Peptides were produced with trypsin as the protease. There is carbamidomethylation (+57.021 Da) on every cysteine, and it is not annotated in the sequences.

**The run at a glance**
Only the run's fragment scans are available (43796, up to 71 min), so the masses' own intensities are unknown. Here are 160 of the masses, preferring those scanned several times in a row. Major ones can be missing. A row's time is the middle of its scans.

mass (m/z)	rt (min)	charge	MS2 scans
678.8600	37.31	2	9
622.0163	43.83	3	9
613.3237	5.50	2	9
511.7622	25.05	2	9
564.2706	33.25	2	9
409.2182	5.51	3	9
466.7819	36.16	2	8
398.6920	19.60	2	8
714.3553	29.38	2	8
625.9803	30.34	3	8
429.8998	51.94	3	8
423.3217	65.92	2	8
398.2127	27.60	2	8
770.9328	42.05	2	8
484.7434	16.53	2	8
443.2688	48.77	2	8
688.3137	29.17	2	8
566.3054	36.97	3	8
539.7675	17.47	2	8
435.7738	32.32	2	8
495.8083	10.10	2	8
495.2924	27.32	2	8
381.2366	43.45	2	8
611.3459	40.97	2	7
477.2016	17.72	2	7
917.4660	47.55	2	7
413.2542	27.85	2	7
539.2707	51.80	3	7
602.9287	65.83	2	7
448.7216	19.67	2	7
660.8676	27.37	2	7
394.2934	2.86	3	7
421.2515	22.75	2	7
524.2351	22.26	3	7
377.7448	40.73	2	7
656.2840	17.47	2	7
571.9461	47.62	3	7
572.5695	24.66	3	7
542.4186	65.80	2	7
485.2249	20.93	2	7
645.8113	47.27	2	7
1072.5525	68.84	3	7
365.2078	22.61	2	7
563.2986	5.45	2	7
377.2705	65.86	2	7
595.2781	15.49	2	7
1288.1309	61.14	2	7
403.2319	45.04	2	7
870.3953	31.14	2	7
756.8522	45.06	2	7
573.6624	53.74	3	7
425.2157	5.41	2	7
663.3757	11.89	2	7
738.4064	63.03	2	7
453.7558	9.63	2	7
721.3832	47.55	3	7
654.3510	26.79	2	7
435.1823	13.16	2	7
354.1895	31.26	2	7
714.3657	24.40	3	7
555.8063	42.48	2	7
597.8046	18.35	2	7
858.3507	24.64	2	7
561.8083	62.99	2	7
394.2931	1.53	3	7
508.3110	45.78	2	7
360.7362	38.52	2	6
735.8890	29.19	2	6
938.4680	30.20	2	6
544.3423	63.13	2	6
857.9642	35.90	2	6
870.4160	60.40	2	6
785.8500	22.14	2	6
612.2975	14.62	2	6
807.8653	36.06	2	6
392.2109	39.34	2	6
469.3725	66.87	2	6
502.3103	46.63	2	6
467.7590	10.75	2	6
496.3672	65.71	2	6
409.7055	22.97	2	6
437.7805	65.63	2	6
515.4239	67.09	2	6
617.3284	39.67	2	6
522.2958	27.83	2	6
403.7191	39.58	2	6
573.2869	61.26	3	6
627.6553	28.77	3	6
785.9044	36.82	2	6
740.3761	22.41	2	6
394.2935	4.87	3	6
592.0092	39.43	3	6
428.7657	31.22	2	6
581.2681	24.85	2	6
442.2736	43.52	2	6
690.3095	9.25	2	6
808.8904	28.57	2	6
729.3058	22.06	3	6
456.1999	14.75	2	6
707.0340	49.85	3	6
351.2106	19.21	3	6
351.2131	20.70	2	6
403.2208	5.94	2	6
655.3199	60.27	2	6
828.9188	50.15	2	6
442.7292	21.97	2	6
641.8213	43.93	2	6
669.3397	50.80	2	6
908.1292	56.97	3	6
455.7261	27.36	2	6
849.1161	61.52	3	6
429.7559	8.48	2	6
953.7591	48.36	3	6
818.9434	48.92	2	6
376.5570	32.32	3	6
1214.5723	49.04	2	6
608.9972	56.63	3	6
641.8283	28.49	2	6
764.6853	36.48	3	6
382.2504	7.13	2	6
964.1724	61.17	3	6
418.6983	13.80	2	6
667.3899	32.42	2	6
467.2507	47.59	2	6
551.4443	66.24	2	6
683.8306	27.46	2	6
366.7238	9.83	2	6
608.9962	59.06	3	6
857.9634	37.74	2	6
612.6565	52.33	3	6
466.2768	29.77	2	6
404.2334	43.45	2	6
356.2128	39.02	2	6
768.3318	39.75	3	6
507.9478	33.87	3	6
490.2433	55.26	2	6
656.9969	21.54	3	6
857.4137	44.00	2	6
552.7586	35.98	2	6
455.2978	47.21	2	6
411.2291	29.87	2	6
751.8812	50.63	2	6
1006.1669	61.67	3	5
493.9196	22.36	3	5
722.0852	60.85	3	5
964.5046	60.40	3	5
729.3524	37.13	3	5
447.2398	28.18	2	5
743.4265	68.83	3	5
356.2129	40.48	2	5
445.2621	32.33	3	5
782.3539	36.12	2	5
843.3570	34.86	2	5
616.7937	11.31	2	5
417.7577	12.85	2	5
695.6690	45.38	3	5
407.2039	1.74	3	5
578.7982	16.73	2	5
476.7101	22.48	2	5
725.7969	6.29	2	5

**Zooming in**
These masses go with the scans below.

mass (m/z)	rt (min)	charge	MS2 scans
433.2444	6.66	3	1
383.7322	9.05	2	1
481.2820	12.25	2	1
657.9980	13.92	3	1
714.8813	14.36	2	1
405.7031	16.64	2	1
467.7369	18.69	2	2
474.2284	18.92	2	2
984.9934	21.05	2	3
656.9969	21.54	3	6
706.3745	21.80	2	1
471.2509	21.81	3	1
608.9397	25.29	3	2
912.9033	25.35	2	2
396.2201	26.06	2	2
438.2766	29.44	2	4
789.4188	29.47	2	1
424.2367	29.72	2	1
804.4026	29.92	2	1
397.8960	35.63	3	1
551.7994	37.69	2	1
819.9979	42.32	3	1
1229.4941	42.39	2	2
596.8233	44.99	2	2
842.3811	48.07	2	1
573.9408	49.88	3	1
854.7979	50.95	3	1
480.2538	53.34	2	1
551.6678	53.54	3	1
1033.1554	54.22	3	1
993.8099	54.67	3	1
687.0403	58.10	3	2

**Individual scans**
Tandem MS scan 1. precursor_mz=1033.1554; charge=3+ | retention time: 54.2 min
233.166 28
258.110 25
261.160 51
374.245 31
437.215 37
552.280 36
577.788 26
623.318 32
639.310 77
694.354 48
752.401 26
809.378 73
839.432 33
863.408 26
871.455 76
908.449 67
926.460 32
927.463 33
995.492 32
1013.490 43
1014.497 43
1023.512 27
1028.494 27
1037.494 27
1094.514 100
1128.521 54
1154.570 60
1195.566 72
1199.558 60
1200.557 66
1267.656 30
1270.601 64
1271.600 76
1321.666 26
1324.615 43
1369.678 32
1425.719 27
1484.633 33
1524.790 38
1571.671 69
Match: ALYLHCLPADITGVSCETGEVDASVFDR isolated at M+2
Confidence: very high
Other possibilities: none close
Marked peaks: 437.215 -> y3 | 577.788 -> b10++ | 623.318 -> y5 | 694.354 -> y6 | 809.378 -> y7 | 871.455 -> b7 | 908.449 -> y8 | 1037.494 -> y9 | 1094.514 -> y10 | 1154.570 -> b10 | 1195.566 -> y11 | 1267.656 -> b11 | 1271.600 -> b24-H2O++ | 1324.615 -> y12 | 1425.719 -> b13 | 1484.633 -> y13 | 1524.790 -> b14 | 1571.671 -> y14

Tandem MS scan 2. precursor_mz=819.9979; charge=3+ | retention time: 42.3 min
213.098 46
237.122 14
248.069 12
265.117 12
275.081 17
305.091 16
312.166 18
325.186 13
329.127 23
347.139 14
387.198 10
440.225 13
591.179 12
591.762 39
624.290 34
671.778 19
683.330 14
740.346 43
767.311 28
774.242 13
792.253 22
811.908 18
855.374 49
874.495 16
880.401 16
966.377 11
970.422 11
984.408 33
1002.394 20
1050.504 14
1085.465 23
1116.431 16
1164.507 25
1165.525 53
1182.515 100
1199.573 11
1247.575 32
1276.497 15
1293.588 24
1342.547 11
Match: SGCNGDSGGPLNCPTEDGGWQVHG
Confidence: very high
Other possibilities: none close
Marked peaks: 213.098 -> y2 | 275.081 -> CN internal | 305.091 -> b3 | 312.166 -> y3 | 325.186 -> PLN internal | 440.225 -> y4 | 591.179 -> b6 | 591.762 -> y11++ | 671.778 -> y12++ | 683.330 -> y6 | 740.346 -> y7 | 774.242 -> b9-H2O | 792.253 -> b9 | 855.374 -> y8 | 984.408 -> y9 | 1002.394 -> b11 | 1085.465 -> y10 | 1116.431 -> b12 | 1164.507 -> y11-H2O | 1182.515 -> y11 | 1342.547 -> y12

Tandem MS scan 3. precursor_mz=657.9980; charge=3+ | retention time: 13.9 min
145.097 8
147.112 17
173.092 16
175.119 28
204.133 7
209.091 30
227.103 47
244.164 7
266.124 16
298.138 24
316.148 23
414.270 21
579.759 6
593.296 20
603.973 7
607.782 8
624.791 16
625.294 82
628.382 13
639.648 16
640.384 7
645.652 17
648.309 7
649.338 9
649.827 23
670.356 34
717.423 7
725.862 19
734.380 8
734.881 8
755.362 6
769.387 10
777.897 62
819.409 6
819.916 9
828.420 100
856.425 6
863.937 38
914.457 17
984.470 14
Match: unidentified

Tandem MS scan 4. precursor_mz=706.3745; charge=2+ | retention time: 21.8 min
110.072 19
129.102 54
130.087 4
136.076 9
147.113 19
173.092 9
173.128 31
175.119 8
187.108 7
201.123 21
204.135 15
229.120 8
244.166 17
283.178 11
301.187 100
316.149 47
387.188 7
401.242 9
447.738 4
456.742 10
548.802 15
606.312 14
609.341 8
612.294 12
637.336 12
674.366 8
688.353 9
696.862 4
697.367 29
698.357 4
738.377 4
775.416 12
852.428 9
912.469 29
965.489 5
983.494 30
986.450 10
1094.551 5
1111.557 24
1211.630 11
Match: SIDIAHTNMKPGK
Confidence: very high
Other possibilities: none close
Marked peaks: 110.072 -> immonium H | 129.102 -> y1-H2O | 130.087 -> y1-NH3 | 147.113 -> y1 | 173.128 -> a2 | 187.108 -> y2-NH3 | 201.123 -> b2 | 204.135 -> y2 | 229.120 -> ID internal | 283.178 -> y3-H2O | 301.187 -> y3 | 316.149 -> b3 | 447.738 -> y8-H2O++ | 456.742 -> y8++ | 548.802 -> y10++ | 606.312 -> y11++ | 637.336 -> b6 | 674.366 -> y6 | 697.367 -> parent-H2O++ | 738.377 -> b7 | 775.416 -> y7 | 852.428 -> b8 | 912.469 -> y8 | 965.489 -> y9-H2O | 983.494 -> y9 | 1111.557 -> b10 | 1211.630 -> y11

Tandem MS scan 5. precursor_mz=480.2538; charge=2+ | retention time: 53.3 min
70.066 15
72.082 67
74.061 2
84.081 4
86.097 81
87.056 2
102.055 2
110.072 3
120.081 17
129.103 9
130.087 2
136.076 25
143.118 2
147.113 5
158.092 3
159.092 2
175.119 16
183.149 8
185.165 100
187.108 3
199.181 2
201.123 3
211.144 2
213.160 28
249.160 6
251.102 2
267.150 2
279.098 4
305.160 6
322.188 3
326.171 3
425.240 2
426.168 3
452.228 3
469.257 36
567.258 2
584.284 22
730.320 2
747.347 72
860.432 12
Match: VLYDFFR
Confidence: very high
Other possibilities: none close
Marked peaks: 72.082 -> immonium V | 86.097 -> immonium L/I | 120.081 -> immonium F | 136.076 -> immonium Y | 158.092 -> y1-NH3 | 175.119 -> y1 | 185.165 -> a2 | 213.160 -> b2 | 251.102 -> YD-CO internal | 279.098 -> YD internal | 305.160 -> y2-NH3 | 322.188 -> y2 | 426.168 -> YDF internal | 452.228 -> y3-NH3 | 469.257 -> y3 | 567.258 -> y4-NH3 | 584.284 -> y4 | 730.320 -> y5-NH3 | 747.347 -> y5 | 860.432 -> y6

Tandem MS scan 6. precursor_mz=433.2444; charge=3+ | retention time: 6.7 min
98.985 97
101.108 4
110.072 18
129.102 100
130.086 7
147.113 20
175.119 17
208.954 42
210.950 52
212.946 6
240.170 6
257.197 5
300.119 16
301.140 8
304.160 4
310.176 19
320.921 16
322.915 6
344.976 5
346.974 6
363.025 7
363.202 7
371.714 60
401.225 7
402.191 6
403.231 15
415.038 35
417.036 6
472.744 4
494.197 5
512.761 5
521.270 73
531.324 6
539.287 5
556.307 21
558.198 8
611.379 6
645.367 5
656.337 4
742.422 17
Match: KKPSDPNKVER
Confidence: very high
Other possibilities: none close
Marked peaks: 101.108 -> a1 | 129.102 -> b2++ | 175.119 -> y1 | 240.170 -> b2-NH3 | 257.197 -> b2 | 300.119 -> PSD internal | 304.160 -> y2 | 363.202 -> y6-NH3++ | 371.714 -> y6++ | 403.231 -> y3 | 472.744 -> y8++ | 512.761 -> y9-NH3++ | 521.270 -> y9++ | 531.324 -> y4 | 539.287 -> b5-NH3 | 556.307 -> b5 | 645.367 -> y5 | 742.422 -> y6

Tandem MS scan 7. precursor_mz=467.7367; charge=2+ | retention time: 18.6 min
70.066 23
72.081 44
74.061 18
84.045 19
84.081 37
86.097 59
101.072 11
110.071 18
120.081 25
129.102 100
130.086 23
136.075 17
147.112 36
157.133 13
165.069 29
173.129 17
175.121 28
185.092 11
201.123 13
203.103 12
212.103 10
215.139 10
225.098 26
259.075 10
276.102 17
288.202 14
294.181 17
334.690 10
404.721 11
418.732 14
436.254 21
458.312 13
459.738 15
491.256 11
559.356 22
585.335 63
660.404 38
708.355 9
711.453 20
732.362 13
Match: TTM(+15.99)PEALR
Confidence: very high
Other possibilities: none close
Marked peaks: 70.066 -> immonium P | 74.061 -> a1 | 84.045 -> immonium E-H2O | 86.097 -> immonium L/I | 175.121 -> y1 | 185.092 -> b2-H2O | 203.103 -> b2 | 288.202 -> y2 | 585.335 -> y5 | 732.362 -> y6

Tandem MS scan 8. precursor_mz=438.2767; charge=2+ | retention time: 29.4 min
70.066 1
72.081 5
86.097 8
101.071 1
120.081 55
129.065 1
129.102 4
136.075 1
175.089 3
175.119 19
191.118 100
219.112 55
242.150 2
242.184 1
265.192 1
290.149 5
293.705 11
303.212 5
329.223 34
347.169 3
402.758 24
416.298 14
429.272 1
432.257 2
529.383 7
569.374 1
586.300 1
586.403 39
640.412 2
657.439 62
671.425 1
Match: AFAGLLKR
Confidence: very high
Other possibilities: none close
Marked peaks: 86.097 -> immonium L/I | 101.071 -> AG-CO internal | 120.081 -> immonium F | 129.065 -> AG internal | 175.119 -> y1 | 191.118 -> a2 | 219.112 -> b2 | 242.150 -> AGL internal | 242.184 -> LK internal | 265.192 -> y4++ | 290.149 -> b3 | 293.705 -> y5++ | 303.212 -> y2 | 329.223 -> y6++ | 347.169 -> b4 | 402.758 -> y7++ | 416.298 -> y3 | 429.272 -> parent-H2O++ | 529.383 -> y4 | 569.374 -> y5-NH3 | 586.403 -> y5 | 640.412 -> y6-NH3 | 657.439 -> y6

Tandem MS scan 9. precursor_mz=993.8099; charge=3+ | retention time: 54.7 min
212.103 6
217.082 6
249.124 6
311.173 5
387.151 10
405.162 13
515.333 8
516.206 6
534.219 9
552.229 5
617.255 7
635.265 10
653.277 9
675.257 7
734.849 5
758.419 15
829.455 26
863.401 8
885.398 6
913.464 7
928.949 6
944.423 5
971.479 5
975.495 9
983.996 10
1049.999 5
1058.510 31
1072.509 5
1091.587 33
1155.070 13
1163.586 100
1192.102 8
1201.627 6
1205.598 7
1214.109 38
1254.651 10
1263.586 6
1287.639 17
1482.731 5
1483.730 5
Match: no confident match

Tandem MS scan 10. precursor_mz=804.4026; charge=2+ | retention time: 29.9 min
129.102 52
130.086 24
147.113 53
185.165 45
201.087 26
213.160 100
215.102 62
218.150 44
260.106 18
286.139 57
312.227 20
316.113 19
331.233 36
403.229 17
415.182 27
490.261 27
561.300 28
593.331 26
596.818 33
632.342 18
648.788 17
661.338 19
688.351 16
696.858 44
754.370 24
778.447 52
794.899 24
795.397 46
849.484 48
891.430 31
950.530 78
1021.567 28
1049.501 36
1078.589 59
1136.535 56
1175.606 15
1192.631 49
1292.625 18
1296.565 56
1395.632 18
Match: VLVCSGTGCIASGAQK
Confidence: high
Other possibilities: none close
Marked peaks: 129.102 -> y1-H2O | 130.086 -> y1-NH3 | 147.113 -> y1 | 185.165 -> a2 | 213.160 -> b2 | 312.227 -> b3 | 403.229 -> y4 | 490.261 -> y5 | 561.300 -> y6 | 648.788 -> y13++ | 795.397 -> parent-H2O++ | 891.430 -> y9 | 1049.501 -> y11 | 1136.535 -> y12 | 1296.565 -> y13 | 1395.632 -> y14

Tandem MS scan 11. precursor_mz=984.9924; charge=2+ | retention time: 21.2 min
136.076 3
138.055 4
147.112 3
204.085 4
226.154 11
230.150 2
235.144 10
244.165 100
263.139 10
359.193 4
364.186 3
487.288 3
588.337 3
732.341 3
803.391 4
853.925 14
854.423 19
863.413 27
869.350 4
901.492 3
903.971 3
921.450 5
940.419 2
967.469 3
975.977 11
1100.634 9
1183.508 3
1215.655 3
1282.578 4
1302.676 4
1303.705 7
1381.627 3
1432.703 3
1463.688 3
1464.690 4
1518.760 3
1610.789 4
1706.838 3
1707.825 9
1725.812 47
Match: YVTSSESDAKDVVTKDPK
Confidence: very high
Other possibilities: none close
Marked peaks: 136.076 -> immonium Y | 147.112 -> y1 | 226.154 -> y2-H2O | 230.150 -> TK internal | 235.144 -> a2 | 244.165 -> y2 | 263.139 -> b2 | 359.193 -> y3 | 364.186 -> b3 | 487.288 -> y4 | 588.337 -> y5 | 853.925 -> y16++ | 854.423 -> y16++ iso1 | 863.413 -> b16++ | 869.350 -> b8 | 901.492 -> y8 | 975.977 -> parent-H2O++ | 1100.634 -> y10 | 1183.508 -> b11 | 1215.655 -> y11 | 1282.578 -> b12 | 1302.676 -> y12 | 1464.690 -> b14-H2O | 1518.760 -> y14 | 1610.789 -> b15 | 1706.838 -> y16 | 1725.812 -> b16

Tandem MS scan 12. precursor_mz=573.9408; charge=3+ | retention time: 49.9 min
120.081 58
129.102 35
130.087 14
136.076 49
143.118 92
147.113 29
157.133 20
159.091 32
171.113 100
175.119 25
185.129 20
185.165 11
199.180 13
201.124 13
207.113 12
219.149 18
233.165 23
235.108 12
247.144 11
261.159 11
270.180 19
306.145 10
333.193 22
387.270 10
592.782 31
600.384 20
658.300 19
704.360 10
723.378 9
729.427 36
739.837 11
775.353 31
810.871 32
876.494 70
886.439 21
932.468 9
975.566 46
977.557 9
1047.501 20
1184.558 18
Match: VAAYMHDLDEELWK
Confidence: very high
Other possibilities: none close
Marked peaks: 129.102 -> y1-H2O | 130.087 -> y1-NH3 | 136.076 -> immonium Y | 143.118 -> a2 | 147.113 -> y1 | 159.091 -> immonium W | 171.113 -> b2 | 207.113 -> AY-CO internal | 235.108 -> AY internal | 306.145 -> AAY internal | 333.193 -> y2 | 592.782 -> y9++ | 658.300 -> y10++ | 704.360 -> y5 | 739.837 -> y11++ | 775.353 -> y12++ | 810.871 -> y13++ | 932.468 -> y7 | 1047.501 -> y8 | 1184.558 -> y9

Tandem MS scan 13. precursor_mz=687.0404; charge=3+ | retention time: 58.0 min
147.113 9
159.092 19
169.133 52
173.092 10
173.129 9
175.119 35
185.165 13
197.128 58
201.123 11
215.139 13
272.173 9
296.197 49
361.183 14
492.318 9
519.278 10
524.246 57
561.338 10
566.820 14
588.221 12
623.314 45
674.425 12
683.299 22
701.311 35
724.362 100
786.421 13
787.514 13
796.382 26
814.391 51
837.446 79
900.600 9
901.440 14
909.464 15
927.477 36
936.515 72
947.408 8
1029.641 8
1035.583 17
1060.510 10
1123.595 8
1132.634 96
Match: TADQGDLIIPVVITVYADR
Confidence: very high
Other possibilities: none close
Marked peaks: 169.133 -> PV-CO internal | 173.092 -> b2 | 173.129 -> TV-CO internal | 175.119 -> y1 | 197.128 -> PV internal | 201.123 -> TV internal | 215.139 -> IT internal | 296.197 -> PVV internal | 361.183 -> y3 | 524.246 -> y4 | 566.820 -> y10++ | 588.221 -> b6 | 623.314 -> y5 | 683.299 -> b7-H2O | 701.311 -> b7 | 724.362 -> y6 | 796.382 -> b8-H2O | 814.391 -> b8 | 837.446 -> y7 | 909.464 -> b9-H2O | 927.477 -> b9 | 936.515 -> y8 | 1035.583 -> y9 | 1123.595 -> b11 | 1132.634 -> y10

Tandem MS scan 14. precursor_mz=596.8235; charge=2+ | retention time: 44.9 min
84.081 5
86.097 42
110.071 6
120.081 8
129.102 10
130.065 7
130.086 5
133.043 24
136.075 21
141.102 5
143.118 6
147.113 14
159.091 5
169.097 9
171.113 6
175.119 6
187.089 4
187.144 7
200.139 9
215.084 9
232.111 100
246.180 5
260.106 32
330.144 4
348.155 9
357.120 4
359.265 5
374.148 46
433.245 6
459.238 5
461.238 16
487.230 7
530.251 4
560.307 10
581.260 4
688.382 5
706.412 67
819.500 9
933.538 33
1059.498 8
Match: CVNIPSYLVK
Confidence: very high
Other possibilities: none close
Marked peaks: 84.081 -> immonium K-NH3 | 86.097 -> immonium L/I | 129.102 -> y1-H2O | 130.086 -> y1-NH3 | 133.043 -> a1 | 136.075 -> immonium Y | 147.113 -> y1 | 232.111 -> a2 | 246.180 -> y2 | 260.106 -> b2 | 330.144 -> PSY-H2O internal | 348.155 -> PSY internal | 357.120 -> b3-NH3 | 359.265 -> y3 | 374.148 -> b3 | 459.238 -> a4 | 461.238 -> IPSY internal | 487.230 -> b4 | 560.307 -> PSYLV internal | 706.412 -> y6 | 819.500 -> y7 | 933.538 -> y8

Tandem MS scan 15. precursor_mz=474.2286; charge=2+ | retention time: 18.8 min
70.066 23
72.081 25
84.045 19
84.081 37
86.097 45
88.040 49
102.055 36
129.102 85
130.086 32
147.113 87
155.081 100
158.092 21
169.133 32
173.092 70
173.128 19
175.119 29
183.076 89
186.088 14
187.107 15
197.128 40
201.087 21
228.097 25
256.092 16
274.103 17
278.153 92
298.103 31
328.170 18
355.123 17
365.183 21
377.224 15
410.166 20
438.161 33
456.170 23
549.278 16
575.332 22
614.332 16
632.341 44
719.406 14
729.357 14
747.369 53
Match: EADGTPVMK
Confidence: very high
Other possibilities: none close
Marked peaks: 70.066 -> immonium P | 72.081 -> immonium V | 84.045 -> immonium E-H2O | 84.081 -> immonium K-NH3 | 88.040 -> immonium D | 102.055 -> a1 | 129.102 -> y1-H2O | 130.086 -> y1-NH3 | 147.113 -> y1 | 169.133 -> PV-CO internal | 173.092 -> a2 | 183.076 -> b2-H2O | 197.128 -> PV internal | 201.087 -> b2 | 256.092 -> DGT-H2O internal | 274.103 -> DGT internal | 278.153 -> y2 | 298.103 -> b3-H2O | 328.170 -> PVM internal | 355.123 -> b4-H2O | 365.183 -> y7-H2O++ | 377.224 -> y3 | 456.170 -> b5-H2O | 614.332 -> y6-H2O | 632.341 -> y6 | 729.357 -> y7-H2O | 747.369 -> y7

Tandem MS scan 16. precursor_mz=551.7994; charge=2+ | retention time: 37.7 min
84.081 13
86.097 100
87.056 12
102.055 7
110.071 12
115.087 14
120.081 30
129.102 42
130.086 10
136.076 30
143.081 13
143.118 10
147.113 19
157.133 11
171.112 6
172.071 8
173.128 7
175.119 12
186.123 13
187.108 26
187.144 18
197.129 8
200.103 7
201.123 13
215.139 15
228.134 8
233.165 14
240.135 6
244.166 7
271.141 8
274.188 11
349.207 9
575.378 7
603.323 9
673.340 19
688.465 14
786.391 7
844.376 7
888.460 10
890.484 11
Match: LTDGIAAWQK
Confidence: high
Other possibilities: none close
Marked peaks: 84.081 -> immonium K-NH3 | 86.097 -> immonium L/I | 129.102 -> y1-H2O | 130.086 -> y1-NH3 | 147.113 -> y1 | 187.144 -> a2 | 197.129 -> b2-H2O | 215.139 -> b2 | 603.323 -> y5 | 888.460 -> y8

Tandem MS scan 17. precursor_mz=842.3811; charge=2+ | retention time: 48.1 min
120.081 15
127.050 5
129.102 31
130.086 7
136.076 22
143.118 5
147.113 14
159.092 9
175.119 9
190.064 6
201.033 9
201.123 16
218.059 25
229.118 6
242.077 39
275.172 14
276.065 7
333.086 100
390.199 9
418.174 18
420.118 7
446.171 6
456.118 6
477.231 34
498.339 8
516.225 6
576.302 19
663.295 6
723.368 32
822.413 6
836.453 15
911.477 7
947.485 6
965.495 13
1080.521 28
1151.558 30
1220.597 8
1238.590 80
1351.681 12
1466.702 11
Match: GCDISADEIFVSDGAK
Confidence: very high
Other possibilities: none close
Marked peaks: 120.081 -> immonium F | 129.102 -> y1-H2O | 130.086 -> y1-NH3 | 147.113 -> y1 | 190.064 -> a2 | 201.123 -> y2-NH3 | 218.059 -> b2 | 229.118 -> DI internal | 275.172 -> y3 | 276.065 -> CD internal | 333.086 -> b3 | 390.199 -> y4 | 418.174 -> a4 | 446.171 -> b4 | 477.231 -> y5 | 576.302 -> y6 | 723.368 -> y7 | 836.453 -> y8 | 947.485 -> y9-H2O | 965.495 -> y9 | 1080.521 -> y10 | 1151.558 -> y11 | 1238.590 -> y12 | 1351.681 -> y13 | 1466.702 -> y14

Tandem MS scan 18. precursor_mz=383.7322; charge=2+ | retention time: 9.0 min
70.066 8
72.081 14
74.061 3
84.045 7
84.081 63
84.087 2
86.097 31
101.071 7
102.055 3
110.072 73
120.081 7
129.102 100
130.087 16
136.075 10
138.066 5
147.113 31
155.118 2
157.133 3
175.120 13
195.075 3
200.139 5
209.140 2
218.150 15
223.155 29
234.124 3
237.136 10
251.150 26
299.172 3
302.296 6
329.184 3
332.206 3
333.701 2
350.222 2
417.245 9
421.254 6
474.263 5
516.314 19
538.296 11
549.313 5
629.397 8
Match: HLVAQAK
Confidence: very high
Other possibilities: none close
Marked peaks: 72.081 -> immonium V | 84.045 -> immonium Q-NH3 | 84.081 -> immonium K-NH3 | 86.097 -> immonium L/I | 101.071 -> immonium Q | 110.072 -> immonium H | 129.102 -> y1-H2O | 130.087 -> y1-NH3 | 147.113 -> y1 | 200.139 -> y2-H2O | 218.150 -> y2 | 223.155 -> a2 | 251.150 -> b2 | 299.172 -> VAQ internal | 329.184 -> y3-NH3 | 332.206 -> b3-H2O | 350.222 -> b3 | 417.245 -> y4 | 421.254 -> b4 | 516.314 -> y5 | 549.313 -> b5 | 629.397 -> y6

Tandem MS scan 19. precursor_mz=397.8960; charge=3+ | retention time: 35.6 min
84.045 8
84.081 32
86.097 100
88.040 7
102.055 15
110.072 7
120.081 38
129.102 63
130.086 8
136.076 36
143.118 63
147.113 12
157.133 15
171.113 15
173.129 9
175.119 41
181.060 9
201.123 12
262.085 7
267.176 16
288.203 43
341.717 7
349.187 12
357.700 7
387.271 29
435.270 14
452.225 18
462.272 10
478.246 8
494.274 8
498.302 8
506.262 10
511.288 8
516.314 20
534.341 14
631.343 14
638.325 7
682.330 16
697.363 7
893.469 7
Match: GIKYVDEVIR
Confidence: very high
Other possibilities: none close
Marked peaks: 84.045 -> immonium E-H2O | 84.081 -> immonium K-NH3 | 86.097 -> immonium L/I | 88.040 -> immonium D | 102.055 -> immonium E | 136.076 -> immonium Y | 143.118 -> a2 | 171.113 -> b2 | 175.119 -> y1 | 288.203 -> y2 | 387.271 -> y3 | 462.272 -> b4 | 498.302 -> y4-H2O | 506.262 -> KYVD internal | 511.288 -> y8++ | 516.314 -> y4 | 631.343 -> y5 | 893.469 -> y7

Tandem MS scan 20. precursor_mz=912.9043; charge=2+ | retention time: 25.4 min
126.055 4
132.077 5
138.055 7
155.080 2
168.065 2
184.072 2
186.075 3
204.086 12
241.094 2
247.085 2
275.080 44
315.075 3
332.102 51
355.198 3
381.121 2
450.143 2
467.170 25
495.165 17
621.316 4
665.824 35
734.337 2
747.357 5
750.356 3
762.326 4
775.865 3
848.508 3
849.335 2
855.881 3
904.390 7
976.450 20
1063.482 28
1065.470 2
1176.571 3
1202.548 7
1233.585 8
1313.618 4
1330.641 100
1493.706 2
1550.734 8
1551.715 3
Match: NCGYPGISPEECASRK
Confidence: very high
Other possibilities: none close
Marked peaks: 155.080 -> PG internal | 247.085 -> a2 | 275.080 -> b2 | 315.075 -> b3-NH3 | 332.102 -> b3 | 355.198 -> PGIS internal | 381.121 -> CGY internal | 467.170 -> a4 | 495.165 -> b4 | 621.316 -> y5 | 665.824 -> y12++ | 747.357 -> y13++ | 750.356 -> y6 | 762.326 -> b7 | 775.865 -> y14++ | 855.881 -> y15++ | 904.390 -> parent-NH3++ | 976.450 -> y8 | 1063.482 -> y9 | 1176.571 -> y10 | 1233.585 -> y11 | 1313.618 -> y12-NH3 | 1330.641 -> y12 | 1493.706 -> y13 | 1550.734 -> y14

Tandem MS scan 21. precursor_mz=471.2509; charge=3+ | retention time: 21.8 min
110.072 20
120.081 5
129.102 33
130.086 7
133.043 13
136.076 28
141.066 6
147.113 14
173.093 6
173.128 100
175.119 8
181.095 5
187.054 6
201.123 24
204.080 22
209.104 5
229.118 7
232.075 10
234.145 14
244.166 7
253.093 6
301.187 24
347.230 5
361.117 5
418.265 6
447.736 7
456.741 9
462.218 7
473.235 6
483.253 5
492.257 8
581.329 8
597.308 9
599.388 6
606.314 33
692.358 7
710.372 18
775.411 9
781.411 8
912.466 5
Same neutral mass as scan 4, in a different charge state and at about the same time. Recurring here: that scan's b2, y1, y3, y7, y8, y8++ and y11++.
Match: SIDIAHTNMKPGK
Confidence: very high
Other possibilities: none close
Marked peaks: 110.072 -> immonium H | 129.102 -> y1-H2O | 130.086 -> y1-NH3 | 147.113 -> y1 | 173.128 -> a2 | 201.123 -> b2 | 209.104 -> AH internal | 229.118 -> ID internal | 301.187 -> y3 | 447.736 -> y8-H2O++ | 456.741 -> y8++ | 483.253 -> y9-H2O++ | 492.257 -> y9++ | 597.308 -> y11-H2O++ | 606.314 -> y11++ | 775.411 -> y7 | 912.466 -> y8
Another precursor seems to contribute: CAEYALSK, 2+, precursor 471.22. Ions: 232.075 -> b2 | 234.145 -> y2 | 347.230 -> y3 | 361.117 -> b3 | 418.265 -> y4 | 581.329 -> y5 | 710.372 -> y6 | 781.411 -> y7

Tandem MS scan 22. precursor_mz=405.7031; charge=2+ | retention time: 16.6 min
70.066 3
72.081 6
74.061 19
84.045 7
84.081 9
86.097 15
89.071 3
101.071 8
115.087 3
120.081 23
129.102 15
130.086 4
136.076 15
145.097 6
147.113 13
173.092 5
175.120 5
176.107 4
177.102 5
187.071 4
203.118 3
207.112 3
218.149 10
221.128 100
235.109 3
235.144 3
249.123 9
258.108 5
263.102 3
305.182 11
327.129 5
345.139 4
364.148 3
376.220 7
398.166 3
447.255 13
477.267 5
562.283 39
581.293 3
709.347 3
Match: TFDAASAK
Confidence: very high
Other possibilities: none close
Marked peaks: 74.061 -> a1 | 84.081 -> immonium K-NH3 | 120.081 -> immonium F | 129.102 -> y1-H2O | 130.086 -> y1-NH3 | 147.113 -> y1 | 187.071 -> DA internal | 218.149 -> y2 | 221.128 -> a2 | 235.109 -> FD-CO internal | 249.123 -> b2 | 258.108 -> DAA internal | 263.102 -> FD internal | 305.182 -> y3 | 345.139 -> DAAS internal | 364.148 -> b3 | 376.220 -> y4 | 447.255 -> y5 | 562.283 -> y6 | 709.347 -> y7

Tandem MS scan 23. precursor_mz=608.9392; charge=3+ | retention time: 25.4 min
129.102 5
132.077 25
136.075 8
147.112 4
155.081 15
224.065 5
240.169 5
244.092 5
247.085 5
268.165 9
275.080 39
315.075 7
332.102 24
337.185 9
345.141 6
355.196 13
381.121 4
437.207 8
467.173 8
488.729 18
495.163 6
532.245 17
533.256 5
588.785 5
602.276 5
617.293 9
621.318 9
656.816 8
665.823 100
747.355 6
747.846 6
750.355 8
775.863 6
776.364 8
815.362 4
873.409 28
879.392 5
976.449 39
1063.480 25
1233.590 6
Same neutral mass as scan 20, in a different charge state and at about the same time. Shared peaks include that scan's y5, y6, y8, y9, y11, y12++, y13++ and y14++.
Match: NCGYPGISPEECASRK
Confidence: very high
Other possibilities: none close
Marked peaks: 129.102 -> y1-H2O | 136.075 -> immonium Y | 147.112 -> y1 | 155.081 -> PG internal | 247.085 -> a2 | 268.165 -> PGI internal | 275.080 -> b2 | 315.075 -> b3-NH3 | 332.102 -> b3 | 355.196 -> PGIS internal | 381.121 -> CGY internal | 467.173 -> a4 | 488.729 -> y8++ | 495.163 -> b4 | 532.245 -> y9++ | 588.785 -> y10++ | 617.293 -> y11++ | 621.318 -> y5 | 656.816 -> y12-H2O++ | 665.823 -> y12++ | 747.355 -> y13++ | 750.355 -> y6 | 775.863 -> y14++ | 776.364 -> y14++ iso1 | 879.392 -> y7 | 976.449 -> y8 | 1063.480 -> y9 | 1233.590 -> y11

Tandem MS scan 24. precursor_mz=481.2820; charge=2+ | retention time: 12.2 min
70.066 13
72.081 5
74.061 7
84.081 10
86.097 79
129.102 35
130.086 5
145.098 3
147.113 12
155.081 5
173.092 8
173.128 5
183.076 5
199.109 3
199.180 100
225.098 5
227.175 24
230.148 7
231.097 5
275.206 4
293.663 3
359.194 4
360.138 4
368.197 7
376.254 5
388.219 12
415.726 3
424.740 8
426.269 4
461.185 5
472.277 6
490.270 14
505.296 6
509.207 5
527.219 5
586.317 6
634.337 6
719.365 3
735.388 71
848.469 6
Match: LLTEETKK
Confidence: very high
Other possibilities: none close
Marked peaks: 74.061 -> immonium T | 84.081 -> immonium K-NH3 | 86.097 -> immonium L/I | 129.102 -> y1-H2O | 130.086 -> y1-NH3 | 147.113 -> y1 | 199.180 -> a2 | 227.175 -> b2 | 230.148 -> TK internal | 231.097 -> TE internal | 275.206 -> y2 | 359.194 -> y6-H2O++ | 360.138 -> TEE internal | 368.197 -> y6++ | 376.254 -> y3 | 424.740 -> y7++ | 461.185 -> TEET internal | 472.277 -> parent-H2O++ | 505.296 -> y4 | 634.337 -> y5 | 735.388 -> y6 | 848.469 -> y7

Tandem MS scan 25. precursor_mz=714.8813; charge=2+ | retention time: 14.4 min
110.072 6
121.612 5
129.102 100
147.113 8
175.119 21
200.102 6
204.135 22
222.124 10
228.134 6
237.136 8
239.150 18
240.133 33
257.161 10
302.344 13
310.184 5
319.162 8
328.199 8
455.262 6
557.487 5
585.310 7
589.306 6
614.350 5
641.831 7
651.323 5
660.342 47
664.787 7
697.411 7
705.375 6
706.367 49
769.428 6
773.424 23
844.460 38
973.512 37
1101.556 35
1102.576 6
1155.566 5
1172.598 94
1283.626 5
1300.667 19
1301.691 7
Match: KQAQEAIANQATR
Confidence: very high
Other possibilities: none close
Marked peaks: 175.119 -> y1 | 200.102 -> QA internal | 239.150 -> b2-H2O | 240.133 -> b2-NH3 | 257.161 -> b2 | 310.184 -> b3-H2O | 328.199 -> b3 | 585.310 -> b5 | 589.306 -> y5 | 641.831 -> y12-H2O++ | 660.342 -> y6 | 706.367 -> parent-NH3++ | 769.428 -> b7 | 773.424 -> y7 | 844.460 -> y8 | 973.512 -> y9 | 1101.556 -> y10 | 1155.566 -> y11-NH3 | 1172.598 -> y11 | 1283.626 -> y12-NH3 | 1300.667 -> y12

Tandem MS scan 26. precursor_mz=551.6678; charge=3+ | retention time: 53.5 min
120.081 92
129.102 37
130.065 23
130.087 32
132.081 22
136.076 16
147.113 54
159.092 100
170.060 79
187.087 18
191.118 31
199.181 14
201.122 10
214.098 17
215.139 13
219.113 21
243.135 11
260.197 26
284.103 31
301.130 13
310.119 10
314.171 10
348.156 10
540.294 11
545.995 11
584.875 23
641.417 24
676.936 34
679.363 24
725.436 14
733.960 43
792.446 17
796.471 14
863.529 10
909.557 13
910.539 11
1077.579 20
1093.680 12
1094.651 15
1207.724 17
Match: WNALLLRNDIALIK
Confidence: high
Other possibilities: none close
Marked peaks: 129.102 -> y1-H2O | 130.087 -> y1-NH3 | 147.113 -> y1 | 159.092 -> immonium W | 260.197 -> y2 | 284.103 -> b2-NH3 | 301.130 -> b2 | 545.995 -> parent-NH3+++ | 584.875 -> y10++ | 641.417 -> y11++ | 676.936 -> y12++ | 733.960 -> y13++

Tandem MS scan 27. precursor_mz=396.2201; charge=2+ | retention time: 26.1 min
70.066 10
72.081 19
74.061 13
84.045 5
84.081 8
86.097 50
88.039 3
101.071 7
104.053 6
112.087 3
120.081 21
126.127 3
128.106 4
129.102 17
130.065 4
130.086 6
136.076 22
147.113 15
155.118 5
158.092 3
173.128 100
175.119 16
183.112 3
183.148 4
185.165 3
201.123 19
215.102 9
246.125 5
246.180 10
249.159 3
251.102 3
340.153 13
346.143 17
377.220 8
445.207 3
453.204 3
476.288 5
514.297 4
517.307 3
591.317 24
Match: TVDVMVK
Confidence: very high
Other possibilities: none close
Marked peaks: 72.081 -> immonium V | 74.061 -> a1 | 84.081 -> immonium K-NH3 | 88.039 -> immonium D | 104.053 -> immonium M | 129.102 -> y1-H2O | 130.086 -> y1-NH3 | 147.113 -> y1 | 173.128 -> a2 | 183.112 -> b2-H2O | 201.123 -> b2 | 215.102 -> VD internal | 246.180 -> y2 | 346.143 -> DVM internal | 377.220 -> y3 | 445.207 -> VDVM internal | 476.288 -> y4 | 591.317 -> y5

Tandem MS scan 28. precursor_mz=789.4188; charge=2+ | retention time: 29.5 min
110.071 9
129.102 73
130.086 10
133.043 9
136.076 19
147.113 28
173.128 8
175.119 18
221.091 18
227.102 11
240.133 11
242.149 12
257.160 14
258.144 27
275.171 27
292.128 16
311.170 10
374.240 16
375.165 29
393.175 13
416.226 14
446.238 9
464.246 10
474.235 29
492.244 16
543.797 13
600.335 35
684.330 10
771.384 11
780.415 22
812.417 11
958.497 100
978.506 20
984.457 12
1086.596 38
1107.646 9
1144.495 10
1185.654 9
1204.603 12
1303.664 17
Match: YGATVKPFNPEVQK
Confidence: very high
Other possibilities: none close
Marked peaks: 129.102 -> y1-H2O | 130.086 -> y1-NH3 | 136.076 -> immonium Y | 147.113 -> y1 | 221.091 -> b2 | 227.102 -> PE internal | 257.160 -> y2-H2O | 258.144 -> y2-NH3 | 275.171 -> y2 | 292.128 -> b3 | 374.240 -> y3 | 375.165 -> b4-H2O | 393.175 -> b4 | 464.246 -> a5 | 474.235 -> b5-H2O | 492.244 -> b5 | 543.797 -> y9++ | 600.335 -> y5 | 684.330 -> PFNPEV internal | 780.415 -> parent-H2O++ | 958.497 -> y8 | 978.506 -> b9 | 1086.596 -> y9 | 1185.654 -> y10 | 1204.603 -> b11 | 1303.664 -> b12

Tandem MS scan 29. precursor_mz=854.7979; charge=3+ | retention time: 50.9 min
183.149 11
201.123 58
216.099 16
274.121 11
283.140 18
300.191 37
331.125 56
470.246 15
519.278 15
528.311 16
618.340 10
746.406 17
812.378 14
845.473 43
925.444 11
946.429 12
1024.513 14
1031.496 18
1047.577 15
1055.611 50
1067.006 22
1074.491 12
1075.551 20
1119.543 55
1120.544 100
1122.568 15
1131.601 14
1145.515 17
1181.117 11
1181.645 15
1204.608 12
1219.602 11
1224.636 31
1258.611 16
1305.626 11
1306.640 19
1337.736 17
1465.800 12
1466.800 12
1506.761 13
Match: TVVISMSQHLGAPANPIVQVGDTVK isolated at M+1
Confidence: high
Other possibilities: none close
Marked peaks: 201.123 -> b2 | 283.140 -> PAN internal | 300.191 -> b3 | 519.278 -> y5 | 528.311 -> y10++ | 618.340 -> y6 | 746.406 -> y7 | 845.473 -> y8 | 1055.611 -> y10 | 1131.601 -> y22++ | 1181.117 -> y23++ | 1224.636 -> b12 | 1337.736 -> y13 | 1465.800 -> y15 | 1466.800 -> y15 iso1 | 1506.761 -> b15

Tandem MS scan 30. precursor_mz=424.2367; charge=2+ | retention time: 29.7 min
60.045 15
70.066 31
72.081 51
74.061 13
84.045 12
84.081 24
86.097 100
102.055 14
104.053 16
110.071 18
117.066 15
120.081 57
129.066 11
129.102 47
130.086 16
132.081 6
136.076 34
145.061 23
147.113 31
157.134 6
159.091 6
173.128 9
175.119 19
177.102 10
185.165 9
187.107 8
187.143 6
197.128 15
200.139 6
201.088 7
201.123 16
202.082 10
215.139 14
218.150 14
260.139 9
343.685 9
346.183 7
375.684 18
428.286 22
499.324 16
Match: SGGFAPLAK
Confidence: very high
Other possibilities: none close
Marked peaks: 60.045 -> a1 | 70.066 -> immonium P | 84.081 -> immonium K-NH3 | 86.097 -> immonium L/I | 117.066 -> a2 | 120.081 -> immonium F | 129.102 -> y1-H2O | 130.086 -> y1-NH3 | 145.061 -> b2 | 147.113 -> y1 | 200.139 -> y2-H2O | 201.123 -> y2-NH3 | 202.082 -> b3 | 218.150 -> y2 | 428.286 -> y4 | 499.324 -> y5

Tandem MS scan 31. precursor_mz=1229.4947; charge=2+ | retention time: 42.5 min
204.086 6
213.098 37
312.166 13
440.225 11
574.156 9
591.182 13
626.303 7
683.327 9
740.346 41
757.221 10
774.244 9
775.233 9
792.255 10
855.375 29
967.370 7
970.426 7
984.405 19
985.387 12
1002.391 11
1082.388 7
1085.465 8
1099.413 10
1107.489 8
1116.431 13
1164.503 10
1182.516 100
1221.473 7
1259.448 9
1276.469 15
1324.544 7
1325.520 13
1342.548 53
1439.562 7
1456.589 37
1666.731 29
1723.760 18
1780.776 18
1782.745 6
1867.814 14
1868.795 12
Same neutral mass as scan 2, at another charge and at about the same time. Shared peaks include scan 2's y3, y4, y6, y7, y8, y10, y11 and y12.
Match: SGCNGDSGGPLNCPTEDGGWQVHG
Confidence: very high
Other possibilities: none close
Marked peaks: 213.098 -> y2 | 312.166 -> y3 | 440.225 -> y4 | 574.156 -> b6-NH3 | 591.182 -> b6 | 626.303 -> y5 | 683.327 -> y6 | 740.346 -> y7 | 774.244 -> b9-H2O | 775.233 -> b9-NH3 | 792.255 -> b9 | 855.375 -> y8 | 1002.391 -> b11 | 1085.465 -> y10 | 1099.413 -> b12-NH3 | 1116.431 -> b12 | 1164.503 -> y11-H2O | 1182.516 -> y11 | 1259.448 -> b13-NH3 | 1276.469 -> b13 | 1324.544 -> y12-H2O | 1325.520 -> y12-NH3 | 1342.548 -> y12 | 1439.562 -> y13-NH3 | 1456.589 -> y13 | 1666.731 -> y15 | 1723.760 -> y16 | 1780.776 -> y17 | 1867.814 -> y18

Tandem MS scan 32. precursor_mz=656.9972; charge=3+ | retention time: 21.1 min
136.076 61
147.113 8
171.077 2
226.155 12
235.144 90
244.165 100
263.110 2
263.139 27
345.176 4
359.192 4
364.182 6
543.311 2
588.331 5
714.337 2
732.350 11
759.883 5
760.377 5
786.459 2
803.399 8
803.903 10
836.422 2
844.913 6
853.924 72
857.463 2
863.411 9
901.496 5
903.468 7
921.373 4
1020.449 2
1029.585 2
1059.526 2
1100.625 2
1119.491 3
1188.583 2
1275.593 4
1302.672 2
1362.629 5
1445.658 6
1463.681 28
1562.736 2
The same neutral mass as scan 11, at another charge and at about the same time. The peaks in common include that scan's y1, y2, y3, y5, y8, y10, y12 and y16++.
Match: YVTSSESDAKDVVTKDPK
Confidence: very high
Other possibilities: none close
Marked peaks: 136.076 -> immonium Y | 147.113 -> y1 | 226.155 -> y2-H2O | 235.144 -> a2 | 244.165 -> y2 | 263.139 -> b2 | 345.176 -> TKD internal | 359.192 -> y3 | 364.182 -> b3 | 588.331 -> y5 | 759.883 -> y14++ | 786.459 -> y7 | 803.399 -> y15++ | 803.903 -> y15++ iso1 | 844.913 -> y16-H2O++ | 853.924 -> y16++ | 863.411 -> b16++ | 901.496 -> y8 | 903.468 -> y17++ | 1029.585 -> y9 | 1100.625 -> y10 | 1302.672 -> y12

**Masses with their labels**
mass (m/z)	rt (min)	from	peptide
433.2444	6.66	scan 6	KKPSDPNKVER
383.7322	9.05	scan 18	HLVAQAK
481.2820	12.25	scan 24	LLTEETKK
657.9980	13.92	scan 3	not assigned
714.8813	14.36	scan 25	KQAQEAIANQATR
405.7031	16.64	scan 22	TFDAASAK
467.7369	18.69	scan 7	TTM(+15.99)PEALR
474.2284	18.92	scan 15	EADGTPVMK
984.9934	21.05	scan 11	YVTSSESDAKDVVTKDPK
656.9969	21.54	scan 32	YVTSSESDAKDVVTKDPK
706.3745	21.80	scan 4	SIDIAHTNMKPGK
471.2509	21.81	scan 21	SIDIAHTNMKPGK
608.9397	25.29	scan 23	NCGYPGISPEECASRK
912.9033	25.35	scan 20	NCGYPGISPEECASRK
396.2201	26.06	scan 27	TVDVMVK
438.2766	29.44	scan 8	AFAGLLKR
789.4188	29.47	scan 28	YGATVKPFNPEVQK
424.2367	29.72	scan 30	SGGFAPLAK
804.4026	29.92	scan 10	VLVCSGTGCIASGAQK
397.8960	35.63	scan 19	GIKYVDEVIR
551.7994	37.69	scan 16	LTDGIAAWQK
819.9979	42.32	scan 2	SGCNGDSGGPLNCPTEDGGWQVHG
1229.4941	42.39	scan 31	SGCNGDSGGPLNCPTEDGGWQVHG
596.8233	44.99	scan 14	CVNIPSYLVK
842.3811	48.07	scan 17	GCDISADEIFVSDGAK
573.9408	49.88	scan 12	VAAYMHDLDEELWK
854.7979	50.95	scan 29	TVVISMSQHLGAPANPIVQVGDTVK isolated at M+1
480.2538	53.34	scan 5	VLYDFFR
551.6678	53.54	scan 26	WNALLLRNDIALIK
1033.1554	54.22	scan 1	ALYLHCLPADITGVSCETGEVDASVFDR isolated at M+2
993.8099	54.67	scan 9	not assigned
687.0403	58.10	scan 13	TADQGDLIIPVVITVYADR